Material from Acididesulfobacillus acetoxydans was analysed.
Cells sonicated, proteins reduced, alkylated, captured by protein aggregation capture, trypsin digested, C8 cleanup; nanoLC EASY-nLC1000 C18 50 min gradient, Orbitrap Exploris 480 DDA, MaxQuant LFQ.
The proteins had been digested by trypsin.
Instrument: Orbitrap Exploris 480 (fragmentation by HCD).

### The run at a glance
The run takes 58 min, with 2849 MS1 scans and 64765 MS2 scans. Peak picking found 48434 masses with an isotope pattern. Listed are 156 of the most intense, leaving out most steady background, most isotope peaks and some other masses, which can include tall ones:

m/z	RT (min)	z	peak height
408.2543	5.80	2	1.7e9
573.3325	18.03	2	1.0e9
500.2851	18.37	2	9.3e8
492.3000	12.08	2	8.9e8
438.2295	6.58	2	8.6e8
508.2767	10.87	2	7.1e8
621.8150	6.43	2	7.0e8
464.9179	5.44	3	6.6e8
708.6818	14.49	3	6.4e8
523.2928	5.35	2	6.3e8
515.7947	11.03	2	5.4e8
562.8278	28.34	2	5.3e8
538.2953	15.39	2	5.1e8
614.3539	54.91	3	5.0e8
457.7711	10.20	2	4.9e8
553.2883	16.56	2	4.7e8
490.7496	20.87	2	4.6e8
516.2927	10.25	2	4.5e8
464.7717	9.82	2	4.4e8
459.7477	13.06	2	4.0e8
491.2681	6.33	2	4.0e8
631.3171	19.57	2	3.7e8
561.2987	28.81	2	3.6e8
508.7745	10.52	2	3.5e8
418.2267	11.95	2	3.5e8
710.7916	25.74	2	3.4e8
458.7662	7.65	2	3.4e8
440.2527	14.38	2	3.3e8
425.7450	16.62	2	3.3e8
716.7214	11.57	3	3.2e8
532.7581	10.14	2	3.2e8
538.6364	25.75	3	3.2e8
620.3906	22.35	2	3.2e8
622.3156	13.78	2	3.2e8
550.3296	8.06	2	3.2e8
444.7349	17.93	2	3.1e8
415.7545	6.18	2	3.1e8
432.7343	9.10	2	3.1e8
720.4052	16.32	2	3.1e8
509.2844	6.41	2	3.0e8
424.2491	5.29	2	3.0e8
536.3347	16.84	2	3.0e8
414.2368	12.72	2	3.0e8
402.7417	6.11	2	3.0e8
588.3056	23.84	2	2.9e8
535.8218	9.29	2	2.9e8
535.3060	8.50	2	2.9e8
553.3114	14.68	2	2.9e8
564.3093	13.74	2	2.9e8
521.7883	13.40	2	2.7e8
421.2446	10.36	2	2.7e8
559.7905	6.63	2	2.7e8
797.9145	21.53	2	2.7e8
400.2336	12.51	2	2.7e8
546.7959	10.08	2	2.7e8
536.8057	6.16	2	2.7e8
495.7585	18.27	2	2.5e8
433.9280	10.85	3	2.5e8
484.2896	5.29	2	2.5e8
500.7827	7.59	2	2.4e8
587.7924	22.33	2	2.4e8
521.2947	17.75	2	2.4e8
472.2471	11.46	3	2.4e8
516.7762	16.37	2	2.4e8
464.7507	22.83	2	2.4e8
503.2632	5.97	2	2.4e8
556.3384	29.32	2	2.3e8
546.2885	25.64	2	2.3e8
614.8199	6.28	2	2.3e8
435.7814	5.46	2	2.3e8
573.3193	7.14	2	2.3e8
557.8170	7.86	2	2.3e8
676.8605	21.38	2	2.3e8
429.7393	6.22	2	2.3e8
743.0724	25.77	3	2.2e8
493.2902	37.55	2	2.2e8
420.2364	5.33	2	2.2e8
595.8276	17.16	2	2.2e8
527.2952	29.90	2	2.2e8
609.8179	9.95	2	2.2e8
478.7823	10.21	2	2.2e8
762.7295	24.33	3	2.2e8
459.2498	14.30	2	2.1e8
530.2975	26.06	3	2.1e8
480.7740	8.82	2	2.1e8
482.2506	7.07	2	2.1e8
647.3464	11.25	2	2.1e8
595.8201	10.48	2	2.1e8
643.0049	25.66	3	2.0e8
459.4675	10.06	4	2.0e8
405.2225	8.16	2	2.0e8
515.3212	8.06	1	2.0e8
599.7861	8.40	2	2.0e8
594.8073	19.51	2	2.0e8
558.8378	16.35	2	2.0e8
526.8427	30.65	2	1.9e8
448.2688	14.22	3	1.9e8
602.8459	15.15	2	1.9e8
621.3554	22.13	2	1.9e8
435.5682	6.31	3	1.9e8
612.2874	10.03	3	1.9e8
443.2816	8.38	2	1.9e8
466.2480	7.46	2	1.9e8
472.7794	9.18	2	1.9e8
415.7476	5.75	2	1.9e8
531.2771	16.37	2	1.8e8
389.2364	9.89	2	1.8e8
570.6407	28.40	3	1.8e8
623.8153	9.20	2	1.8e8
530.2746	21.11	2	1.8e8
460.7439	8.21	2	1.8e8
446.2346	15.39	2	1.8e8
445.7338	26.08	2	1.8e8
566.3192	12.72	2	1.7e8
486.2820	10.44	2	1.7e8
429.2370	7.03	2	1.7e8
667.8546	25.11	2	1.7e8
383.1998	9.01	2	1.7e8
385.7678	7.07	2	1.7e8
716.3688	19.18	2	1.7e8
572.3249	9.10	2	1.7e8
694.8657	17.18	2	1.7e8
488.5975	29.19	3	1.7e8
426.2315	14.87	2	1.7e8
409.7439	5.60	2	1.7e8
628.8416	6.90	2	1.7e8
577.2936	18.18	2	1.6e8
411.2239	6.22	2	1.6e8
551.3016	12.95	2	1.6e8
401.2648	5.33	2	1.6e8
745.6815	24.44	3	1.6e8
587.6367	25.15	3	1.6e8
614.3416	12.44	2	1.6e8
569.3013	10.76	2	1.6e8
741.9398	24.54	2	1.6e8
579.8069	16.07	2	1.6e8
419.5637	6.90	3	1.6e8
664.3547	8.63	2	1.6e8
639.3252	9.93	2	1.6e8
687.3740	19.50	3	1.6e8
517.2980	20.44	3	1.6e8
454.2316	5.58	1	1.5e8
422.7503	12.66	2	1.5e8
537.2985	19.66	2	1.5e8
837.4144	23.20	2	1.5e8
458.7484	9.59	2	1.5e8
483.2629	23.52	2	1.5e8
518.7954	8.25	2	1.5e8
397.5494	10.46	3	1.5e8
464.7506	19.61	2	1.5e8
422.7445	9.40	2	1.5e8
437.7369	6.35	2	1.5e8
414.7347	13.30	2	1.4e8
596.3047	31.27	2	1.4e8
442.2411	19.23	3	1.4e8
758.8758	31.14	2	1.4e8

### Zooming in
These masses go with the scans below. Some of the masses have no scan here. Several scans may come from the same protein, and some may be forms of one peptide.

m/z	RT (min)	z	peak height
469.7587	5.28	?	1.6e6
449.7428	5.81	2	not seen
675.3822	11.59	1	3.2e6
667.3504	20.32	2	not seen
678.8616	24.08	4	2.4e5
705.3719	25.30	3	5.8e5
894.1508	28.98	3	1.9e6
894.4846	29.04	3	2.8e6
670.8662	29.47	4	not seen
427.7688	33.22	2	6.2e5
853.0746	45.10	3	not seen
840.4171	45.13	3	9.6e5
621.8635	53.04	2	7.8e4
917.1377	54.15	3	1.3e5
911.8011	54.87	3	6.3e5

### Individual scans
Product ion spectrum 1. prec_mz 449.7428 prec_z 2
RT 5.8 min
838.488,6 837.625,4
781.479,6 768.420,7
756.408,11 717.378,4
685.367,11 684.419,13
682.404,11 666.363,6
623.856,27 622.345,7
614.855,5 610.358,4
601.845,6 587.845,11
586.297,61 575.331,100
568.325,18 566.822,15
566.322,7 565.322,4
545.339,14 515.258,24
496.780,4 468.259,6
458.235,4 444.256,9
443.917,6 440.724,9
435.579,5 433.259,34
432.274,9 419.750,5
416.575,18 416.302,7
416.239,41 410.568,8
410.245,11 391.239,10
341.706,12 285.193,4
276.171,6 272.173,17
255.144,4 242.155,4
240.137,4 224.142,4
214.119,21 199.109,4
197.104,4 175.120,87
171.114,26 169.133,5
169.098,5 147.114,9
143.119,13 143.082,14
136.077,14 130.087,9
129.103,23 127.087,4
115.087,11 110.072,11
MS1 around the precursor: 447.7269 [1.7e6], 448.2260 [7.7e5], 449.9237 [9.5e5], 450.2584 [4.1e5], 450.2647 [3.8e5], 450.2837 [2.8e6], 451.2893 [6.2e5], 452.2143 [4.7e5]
Proposed sequence: AAAVAGGEPR
Conf.: firm, 99%
Identified fragments:
115.087,a2
143.082,b2
175.120,y1
214.119,b3
255.144,y2-NH3
272.173,y2
458.235,y4
515.258,y5
586.297,y6
685.367,y7
756.408,y8

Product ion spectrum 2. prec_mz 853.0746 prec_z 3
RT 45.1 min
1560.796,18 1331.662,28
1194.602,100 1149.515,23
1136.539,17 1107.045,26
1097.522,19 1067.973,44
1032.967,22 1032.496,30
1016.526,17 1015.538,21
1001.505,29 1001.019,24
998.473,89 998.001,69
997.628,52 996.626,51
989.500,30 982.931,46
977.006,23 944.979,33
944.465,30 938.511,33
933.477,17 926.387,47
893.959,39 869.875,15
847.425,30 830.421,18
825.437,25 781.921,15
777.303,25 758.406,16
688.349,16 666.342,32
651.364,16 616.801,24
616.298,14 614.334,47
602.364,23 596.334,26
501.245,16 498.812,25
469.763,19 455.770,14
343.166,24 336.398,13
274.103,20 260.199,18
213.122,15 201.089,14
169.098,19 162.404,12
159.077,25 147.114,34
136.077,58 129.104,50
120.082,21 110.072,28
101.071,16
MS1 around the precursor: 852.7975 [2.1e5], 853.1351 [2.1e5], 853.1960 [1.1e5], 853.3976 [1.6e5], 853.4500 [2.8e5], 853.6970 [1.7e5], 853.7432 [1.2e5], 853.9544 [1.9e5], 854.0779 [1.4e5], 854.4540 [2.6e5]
Proposed sequence: TGDASMPGNPALNSSDLANLVAYLK with a calcium ion in place of two protons (+37.947 Da); the site is not settled
Conf.: tentative, 40%
Identified fragments:
129.104,y1-H2O
136.077,immonium Y
147.114,y1
159.077,b2
260.199,y2
274.103,b3
666.342,y12²⁺
989.500,y19-NH3²⁺
998.001,y19²⁺
1107.045,y21²⁺
1331.662,y12

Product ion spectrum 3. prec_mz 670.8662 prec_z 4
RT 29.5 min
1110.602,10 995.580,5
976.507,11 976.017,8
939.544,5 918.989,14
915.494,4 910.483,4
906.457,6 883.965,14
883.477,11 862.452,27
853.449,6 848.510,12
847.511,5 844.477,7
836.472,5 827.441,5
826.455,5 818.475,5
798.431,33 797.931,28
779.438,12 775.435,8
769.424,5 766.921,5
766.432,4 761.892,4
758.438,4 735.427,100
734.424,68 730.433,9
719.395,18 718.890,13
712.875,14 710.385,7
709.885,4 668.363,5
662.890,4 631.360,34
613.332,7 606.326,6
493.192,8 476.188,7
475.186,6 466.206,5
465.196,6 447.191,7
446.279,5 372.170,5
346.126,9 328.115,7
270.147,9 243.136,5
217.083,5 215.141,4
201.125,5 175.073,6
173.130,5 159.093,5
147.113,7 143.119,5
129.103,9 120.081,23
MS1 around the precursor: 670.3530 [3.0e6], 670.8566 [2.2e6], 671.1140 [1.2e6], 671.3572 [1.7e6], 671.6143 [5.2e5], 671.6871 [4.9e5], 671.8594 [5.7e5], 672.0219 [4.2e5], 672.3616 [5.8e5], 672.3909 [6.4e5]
Proposed sequence: GIFHKDKLPNGQTLTDANVGQWIK
Conf.: good, 90%
Identified fragments:
120.081,immonium F
129.103,y1-H2O
143.119,a2
147.113,y1
159.093,immonium W
372.170,internal GQW
446.279,y3
631.360,y5
668.363,b12²⁺
709.885,b13-H2O²⁺
710.385,b13-NH3²⁺
718.890,b13²⁺
719.395,b13²⁺+i
730.433,y6
766.432,b14-H2O²⁺
766.921,b14-NH3²⁺
775.435,b14²⁺
826.455,b7
827.441,y7-NH3
844.477,y7
862.452,y16-H2O²⁺
883.477,b16²⁺
910.483,b17-NH3²⁺
915.494,y8
918.989,b17²⁺
939.544,b8
976.017,b18²⁺
Likely co-fragmented peptide: ETDFIPVVTYR, 2+, precursor 670.35. Ions: b3 346.126, b4 493.192, y6 734.424, y7 847.511

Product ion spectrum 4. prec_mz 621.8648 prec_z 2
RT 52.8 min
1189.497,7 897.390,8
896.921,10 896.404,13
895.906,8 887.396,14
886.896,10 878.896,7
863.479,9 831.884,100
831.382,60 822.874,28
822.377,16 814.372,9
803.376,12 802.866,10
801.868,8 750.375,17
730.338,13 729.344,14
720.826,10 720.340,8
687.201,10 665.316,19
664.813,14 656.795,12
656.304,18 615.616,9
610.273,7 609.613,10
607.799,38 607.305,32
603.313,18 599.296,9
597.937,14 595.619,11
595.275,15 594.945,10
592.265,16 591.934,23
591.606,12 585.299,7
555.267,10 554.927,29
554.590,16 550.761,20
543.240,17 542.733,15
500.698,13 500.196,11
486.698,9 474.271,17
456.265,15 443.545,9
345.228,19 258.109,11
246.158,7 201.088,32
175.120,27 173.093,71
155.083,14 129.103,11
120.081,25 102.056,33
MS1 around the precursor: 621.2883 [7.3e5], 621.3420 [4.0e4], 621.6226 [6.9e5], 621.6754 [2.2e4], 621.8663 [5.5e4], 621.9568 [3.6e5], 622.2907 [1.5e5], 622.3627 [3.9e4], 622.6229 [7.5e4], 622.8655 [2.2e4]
Proposed sequence: unidentified

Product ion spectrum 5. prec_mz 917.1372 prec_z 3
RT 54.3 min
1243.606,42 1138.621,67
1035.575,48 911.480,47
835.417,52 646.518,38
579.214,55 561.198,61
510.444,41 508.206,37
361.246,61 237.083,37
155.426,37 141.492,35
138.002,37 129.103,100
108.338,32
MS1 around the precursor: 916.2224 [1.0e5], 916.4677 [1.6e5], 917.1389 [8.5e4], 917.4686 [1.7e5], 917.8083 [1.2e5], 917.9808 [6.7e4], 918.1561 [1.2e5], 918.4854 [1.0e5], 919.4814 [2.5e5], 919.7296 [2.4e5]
Proposed sequence: TGDASM[+15.9949]PGNPALNSSDLANLVAYLKTL
Conf.: tentative, 60%
Identified fragments:
361.246,y3
561.198,b6-H2O
579.214,b6

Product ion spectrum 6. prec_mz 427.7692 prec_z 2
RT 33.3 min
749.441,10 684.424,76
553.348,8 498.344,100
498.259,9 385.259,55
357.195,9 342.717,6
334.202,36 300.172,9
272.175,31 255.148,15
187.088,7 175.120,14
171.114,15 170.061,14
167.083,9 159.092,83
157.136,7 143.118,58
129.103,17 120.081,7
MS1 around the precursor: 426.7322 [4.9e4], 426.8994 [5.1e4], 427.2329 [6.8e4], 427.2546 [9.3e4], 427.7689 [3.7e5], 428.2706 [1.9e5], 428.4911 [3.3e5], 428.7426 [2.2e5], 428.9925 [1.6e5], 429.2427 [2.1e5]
Proposed sequence: GLWLLPR
Conf.: firm, 99%
Identified fragments:
143.118,a2
159.092,immonium W
171.114,b2
175.120,y1
255.148,y2-NH3
272.175,y2
300.172,internal LW
334.202,y5-NH3²⁺
342.717,y5²⁺
357.195,b3
385.259,y3
498.344,y4
684.424,y5

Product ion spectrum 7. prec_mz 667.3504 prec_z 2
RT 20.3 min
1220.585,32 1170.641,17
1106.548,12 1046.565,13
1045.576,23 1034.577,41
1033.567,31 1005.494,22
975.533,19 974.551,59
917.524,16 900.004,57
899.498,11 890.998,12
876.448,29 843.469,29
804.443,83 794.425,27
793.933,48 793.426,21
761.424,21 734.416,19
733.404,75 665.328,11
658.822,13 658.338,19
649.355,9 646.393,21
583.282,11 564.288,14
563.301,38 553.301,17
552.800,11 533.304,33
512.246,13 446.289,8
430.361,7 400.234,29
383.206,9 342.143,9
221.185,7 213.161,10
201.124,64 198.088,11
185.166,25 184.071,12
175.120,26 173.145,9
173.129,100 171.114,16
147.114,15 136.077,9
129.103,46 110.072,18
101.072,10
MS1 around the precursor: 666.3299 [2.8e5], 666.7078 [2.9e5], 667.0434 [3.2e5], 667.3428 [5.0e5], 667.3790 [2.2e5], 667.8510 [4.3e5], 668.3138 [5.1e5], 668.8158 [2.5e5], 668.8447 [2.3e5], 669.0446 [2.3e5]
Proposed sequence: GSGSAGLAGIYPQR
Conf.: firm, 99%
Identified fragments:
101.072,immonium Q
136.077,immonium Y
175.120,y1
184.071,b3-H2O
342.143,b5-H2O
383.206,y3-NH3
400.234,y3
512.246,b7-H2O
563.301,y4
733.404,y6
804.443,y7
917.524,y8
974.551,y9
Likely co-fragmented peptide: IGGTEDDISVTAR, 2+, precursor 667.34. Ions: b2 171.114, y6 646.393, y7 761.424, y8 876.448, y9 1005.494, y10 1106.548, y12 1220.585

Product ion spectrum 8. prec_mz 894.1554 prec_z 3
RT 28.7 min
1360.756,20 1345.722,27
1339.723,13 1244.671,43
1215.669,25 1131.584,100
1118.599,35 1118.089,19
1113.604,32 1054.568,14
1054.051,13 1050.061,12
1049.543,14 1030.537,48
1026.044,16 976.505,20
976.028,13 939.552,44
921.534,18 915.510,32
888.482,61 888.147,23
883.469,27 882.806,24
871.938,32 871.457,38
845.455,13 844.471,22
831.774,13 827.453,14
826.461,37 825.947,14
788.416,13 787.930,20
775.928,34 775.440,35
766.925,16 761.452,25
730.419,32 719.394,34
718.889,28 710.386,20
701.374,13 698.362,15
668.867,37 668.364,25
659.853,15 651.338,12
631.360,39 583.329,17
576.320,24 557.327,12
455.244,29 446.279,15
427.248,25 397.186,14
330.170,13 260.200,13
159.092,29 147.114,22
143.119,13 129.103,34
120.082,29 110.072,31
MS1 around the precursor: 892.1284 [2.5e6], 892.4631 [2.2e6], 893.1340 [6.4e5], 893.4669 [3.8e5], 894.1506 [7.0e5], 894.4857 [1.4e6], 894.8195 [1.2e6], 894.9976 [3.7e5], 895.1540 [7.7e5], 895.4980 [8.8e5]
Same neutral mass as scan 3, at another charge. Shared peaks include that scan's b16²⁺, b18²⁺, y1, y3, y5, y6, y7 and y8.
Proposed sequence: GIFHKDKLPNGQTLTDANVGQWIK
Conf.: firm, 99%
Identified fragments:
110.072,immonium H
120.082,immonium F
129.103,y1-H2O
143.119,a2
147.114,y1
159.092,immonium W
260.200,y2
330.170,internal LTD
397.186,internal PNGQ
427.248,a4
446.279,y3
455.244,b4
583.329,b5
631.360,y5
659.853,b12-NH3²⁺
668.364,b12²⁺
668.867,b12²⁺+i
698.362,b6
710.386,b13-NH3²⁺
718.889,b13²⁺
719.394,b13²⁺+i
730.419,y6
766.925,b14-NH3²⁺
775.440,b14²⁺
825.947,b15²⁺
826.461,b7
827.453,y7-NH3
844.471,y7
871.457,y16²⁺
883.469,b16²⁺
888.147,prec-H2O³⁺
888.482,prec-NH3³⁺
915.510,y8
921.534,b8-H2O
939.552,b8
976.028,b18²⁺
1030.537,y9
1049.543,y19²⁺
1054.051,b20²⁺
1113.604,y20²⁺
1118.089,b21²⁺
1118.599,b21²⁺+i
1131.584,y10
1244.671,y11
1345.722,y12

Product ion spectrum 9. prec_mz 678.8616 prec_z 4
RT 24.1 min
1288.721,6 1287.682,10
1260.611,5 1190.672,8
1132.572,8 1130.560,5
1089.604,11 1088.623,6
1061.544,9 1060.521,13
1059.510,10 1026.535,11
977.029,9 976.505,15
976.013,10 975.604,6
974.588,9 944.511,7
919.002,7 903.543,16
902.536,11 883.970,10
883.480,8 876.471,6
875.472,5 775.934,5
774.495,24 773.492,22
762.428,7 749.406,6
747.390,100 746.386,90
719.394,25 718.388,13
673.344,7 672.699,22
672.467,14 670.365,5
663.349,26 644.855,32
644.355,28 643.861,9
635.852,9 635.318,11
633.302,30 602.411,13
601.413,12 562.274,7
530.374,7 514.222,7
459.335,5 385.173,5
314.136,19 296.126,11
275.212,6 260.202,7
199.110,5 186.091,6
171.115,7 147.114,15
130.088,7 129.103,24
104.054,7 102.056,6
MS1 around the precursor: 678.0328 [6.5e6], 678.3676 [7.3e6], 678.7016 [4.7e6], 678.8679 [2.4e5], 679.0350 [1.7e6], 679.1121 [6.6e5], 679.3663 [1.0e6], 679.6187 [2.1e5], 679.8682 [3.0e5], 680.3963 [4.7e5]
Proposed sequence: GIFHKDKLPNGQTLTDANVGQW[+31.9898]IK
Conf.: tentative, 40%
Identified fragments:
129.103,y1-H2O
130.088,y1-NH3
147.114,y1
171.115,b2
260.202,y2
663.349,y5
762.428,y6
876.471,y7
883.480,b16²⁺
919.002,b17²⁺
976.013,b18²⁺

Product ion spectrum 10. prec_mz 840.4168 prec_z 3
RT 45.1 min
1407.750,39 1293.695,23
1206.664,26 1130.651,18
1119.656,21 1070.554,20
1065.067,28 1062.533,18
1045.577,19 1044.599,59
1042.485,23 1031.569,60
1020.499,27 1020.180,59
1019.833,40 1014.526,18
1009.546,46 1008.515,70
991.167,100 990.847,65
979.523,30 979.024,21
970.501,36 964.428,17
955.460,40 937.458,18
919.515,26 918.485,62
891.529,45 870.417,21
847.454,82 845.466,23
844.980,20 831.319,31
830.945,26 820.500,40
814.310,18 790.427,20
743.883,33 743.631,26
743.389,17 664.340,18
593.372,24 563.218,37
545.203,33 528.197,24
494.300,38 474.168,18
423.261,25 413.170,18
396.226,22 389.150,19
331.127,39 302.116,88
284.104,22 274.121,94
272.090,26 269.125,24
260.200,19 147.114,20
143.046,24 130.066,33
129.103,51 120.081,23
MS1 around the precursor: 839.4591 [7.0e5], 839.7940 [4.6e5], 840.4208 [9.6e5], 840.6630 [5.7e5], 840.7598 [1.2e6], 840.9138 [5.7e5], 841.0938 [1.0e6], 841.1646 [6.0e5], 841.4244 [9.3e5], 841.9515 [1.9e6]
Proposed sequence: TGDASMPGNPALNSSDLANLVAYLK
Conf.: good, 90%
Identified fragments:
129.103,y1-H2O
147.114,y1
260.200,y2
269.125,internal PGN
331.127,internal GDAS
396.226,internal NPAL
423.261,y3
494.300,y4
545.203,b6-H2O
563.218,b6
593.372,y5
814.310,b9-NH3
820.500,y7
831.319,b9
844.980,y16²⁺
891.529,y8
970.501,y19-NH3²⁺
979.024,y19²⁺
979.523,y19²⁺+i
1119.656,y10
1206.664,y11
1293.695,y12
1407.750,y13
Likely co-fragmented peptide: DWSPGEEDWKLPEEWKDTVLAGMADRLGK, 4+, precursor 840.41. Ions: b2 302.116, b3 389.150, y7 790.427, y8 847.454, y9 918.485, y10 1031.569

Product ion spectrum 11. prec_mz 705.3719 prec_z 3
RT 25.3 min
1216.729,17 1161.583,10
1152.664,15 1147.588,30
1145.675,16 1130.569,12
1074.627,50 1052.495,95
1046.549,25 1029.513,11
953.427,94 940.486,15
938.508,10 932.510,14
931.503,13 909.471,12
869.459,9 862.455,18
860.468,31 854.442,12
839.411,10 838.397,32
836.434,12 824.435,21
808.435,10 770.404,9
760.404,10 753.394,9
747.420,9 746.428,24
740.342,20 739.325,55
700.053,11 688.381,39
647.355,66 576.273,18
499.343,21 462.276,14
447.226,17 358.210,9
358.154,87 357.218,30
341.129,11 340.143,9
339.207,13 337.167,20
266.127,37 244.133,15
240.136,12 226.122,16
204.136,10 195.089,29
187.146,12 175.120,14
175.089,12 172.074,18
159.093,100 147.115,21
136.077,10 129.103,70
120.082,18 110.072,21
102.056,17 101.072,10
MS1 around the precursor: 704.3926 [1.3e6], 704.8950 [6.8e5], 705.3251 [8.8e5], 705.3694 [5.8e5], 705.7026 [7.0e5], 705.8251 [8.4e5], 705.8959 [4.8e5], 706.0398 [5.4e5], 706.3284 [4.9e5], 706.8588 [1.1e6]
Proposed sequence: DKLPNGQTLTDANVGQW[+15.9949]IK
Conf.: fair, 75%
Identified fragments:
101.072,immonium Q
129.103,y1-H2O
147.115,y1
159.093,immonium W
226.122,b2-H2O
244.133,b2
339.207,b3-H2O
357.218,b3
462.276,y3
647.355,y5
746.428,y6
753.394,b7
836.434,b8-H2O
854.442,b8
860.468,y7
931.503,y8
932.510,y8+i
1029.513,y9-NH3
1046.549,y9
1130.569,y10-NH3
1147.588,y10

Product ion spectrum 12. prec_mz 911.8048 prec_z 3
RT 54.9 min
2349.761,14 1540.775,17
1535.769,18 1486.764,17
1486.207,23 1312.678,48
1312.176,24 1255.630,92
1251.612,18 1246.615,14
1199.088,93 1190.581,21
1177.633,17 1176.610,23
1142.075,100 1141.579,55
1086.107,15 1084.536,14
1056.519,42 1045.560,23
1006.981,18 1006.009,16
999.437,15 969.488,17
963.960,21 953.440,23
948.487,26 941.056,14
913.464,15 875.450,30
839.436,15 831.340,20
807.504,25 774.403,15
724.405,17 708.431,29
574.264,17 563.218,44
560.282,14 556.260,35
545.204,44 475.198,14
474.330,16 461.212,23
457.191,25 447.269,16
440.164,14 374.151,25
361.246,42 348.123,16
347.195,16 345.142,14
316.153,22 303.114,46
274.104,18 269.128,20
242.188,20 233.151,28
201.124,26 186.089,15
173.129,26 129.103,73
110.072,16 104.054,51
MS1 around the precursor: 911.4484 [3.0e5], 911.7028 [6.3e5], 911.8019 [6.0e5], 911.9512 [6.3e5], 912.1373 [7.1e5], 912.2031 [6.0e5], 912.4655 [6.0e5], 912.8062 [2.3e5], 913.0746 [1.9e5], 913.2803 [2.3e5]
Proposed sequence: TGDASMPGNPALNSSDLANLVAYLKTL
Conf.: good, 90%
Identified fragments:
104.054,immonium M
233.151,y2
269.128,internal PGN
274.104,b3
316.153,internal SDL
345.142,b4
361.246,y3
474.330,y4
545.204,b6-H2O
563.218,b6
708.431,y6
807.504,y7
831.340,b9
999.437,b11
1086.107,y21²⁺
Likely co-fragmented peptide: MGNATVVDTMIIDGLTDAFHNIHMGLTAENIAEK, 4+, precursor 911.45. Ions: b3 303.114, y3 347.195, b4 374.151, b5 475.198, b6 574.264, y7 774.403, y8 875.450, y10 1045.560

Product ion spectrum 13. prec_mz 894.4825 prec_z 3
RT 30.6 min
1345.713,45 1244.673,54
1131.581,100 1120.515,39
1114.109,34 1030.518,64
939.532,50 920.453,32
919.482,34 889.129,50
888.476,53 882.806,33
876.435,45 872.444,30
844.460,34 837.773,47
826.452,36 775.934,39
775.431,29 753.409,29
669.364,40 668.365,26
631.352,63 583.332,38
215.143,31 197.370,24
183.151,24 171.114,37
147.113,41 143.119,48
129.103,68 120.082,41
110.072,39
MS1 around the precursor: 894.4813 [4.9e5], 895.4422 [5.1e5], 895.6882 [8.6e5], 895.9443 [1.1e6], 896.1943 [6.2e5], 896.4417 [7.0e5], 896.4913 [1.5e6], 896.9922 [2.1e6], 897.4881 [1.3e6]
Proposed sequence: GIFHKDKLPNGQTLTDANVGQWIK via the M+1 peak
Conf.: fair, 75%
Next best: GIFHKDKLPN[+0.9840]GQTLTDANVGQWIK (speculative, 15%)
The extra dalton could be deamidation or an isotope peak.
Identified fragments, assuming the first:
110.072,immonium H
120.082,immonium F
129.103,y1-H2O
143.119,a2
147.113,y1
171.114,b2
583.332,b5
631.352,y5
668.365,b12²⁺
775.431,b14²⁺
775.934,b14²⁺+i
826.452,b7
844.460,y7
888.476,prec-NH3³⁺
919.482,y17-NH3²⁺
939.532,b8
1030.518,y9
1131.581,y10
1244.673,y11
1345.713,y12

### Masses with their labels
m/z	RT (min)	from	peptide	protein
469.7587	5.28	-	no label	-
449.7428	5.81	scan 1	AAAVAGGEPR	tilS
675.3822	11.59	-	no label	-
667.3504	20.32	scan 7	GSGSAGLAGIYPQR	tilS
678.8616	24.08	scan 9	GIFHKDKLPNGQTLTDANVGQW[+31.9898]IK (only a guess)	Cytochrome C oxidase, cbb3-type, subunit III (A0A8S0W1X0), if the peptide is right
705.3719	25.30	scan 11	DKLPNGQTLTDANVGQW[+15.9949]IK (uncertain)	Cytochrome C oxidase, cbb3-type, subunit III (A0A8S0W1X0), if the peptide is right
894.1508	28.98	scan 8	GIFHKDKLPNGQTLTDANVGQWIK	Cytochrome C oxidase, cbb3-type, subunit III (A0A8S0W1X0)
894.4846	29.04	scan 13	GIFHKDKLPNGQTLTDANVGQWIK via the M+1 peak (uncertain)	Cytochrome C oxidase, cbb3-type, subunit III (A0A8S0W1X0)
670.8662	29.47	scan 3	GIFHKDKLPNGQTLTDANVGQWIK	Cytochrome C oxidase, cbb3-type, subunit III (A0A8S0W1X0)
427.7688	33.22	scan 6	GLWLLPR	tilS
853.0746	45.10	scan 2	TGDASMPGNPALNSSDLANLVAYLK + a calcium ion in place of two protons (+37.947 Da) (site open) (only a guess)	Cytochrome C oxidase, cbb3-type, subunit III (A0A8S0W1X0), if the peptide is right
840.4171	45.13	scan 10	TGDASMPGNPALNSSDLANLVAYLK	Cytochrome C oxidase, cbb3-type, subunit III (A0A8S0W1X0)
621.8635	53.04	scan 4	no label	-
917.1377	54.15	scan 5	TGDASM[+15.9949]PGNPALNSSDLANLVAYLKTL (uncertain)	Cytochrome C oxidase, cbb3-type, subunit III (A0A8S0W1X0), if the peptide is right
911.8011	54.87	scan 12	TGDASMPGNPALNSSDLANLVAYLKTL	Cytochrome C oxidase, cbb3-type, subunit III (A0A8S0W1X0)

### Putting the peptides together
- Scans 1, 6 and 7: 3 peptides of tRNA(Ile)-lysidine synthase (tilS, A0A8S0W1U3). These scans cover residues 144-157, 274-283 and 317-323 of its 494 residues.
- Scans 3, 8, 10, 12 and 13: 3 peptides of Cytochrome C oxidase, cbb3-type, subunit III (DEACI_0717, A0A8S0W1X0). These scans cover residues 91-141 of its 141 residues. Scans 2, 5, 9 and 11 may belong here too.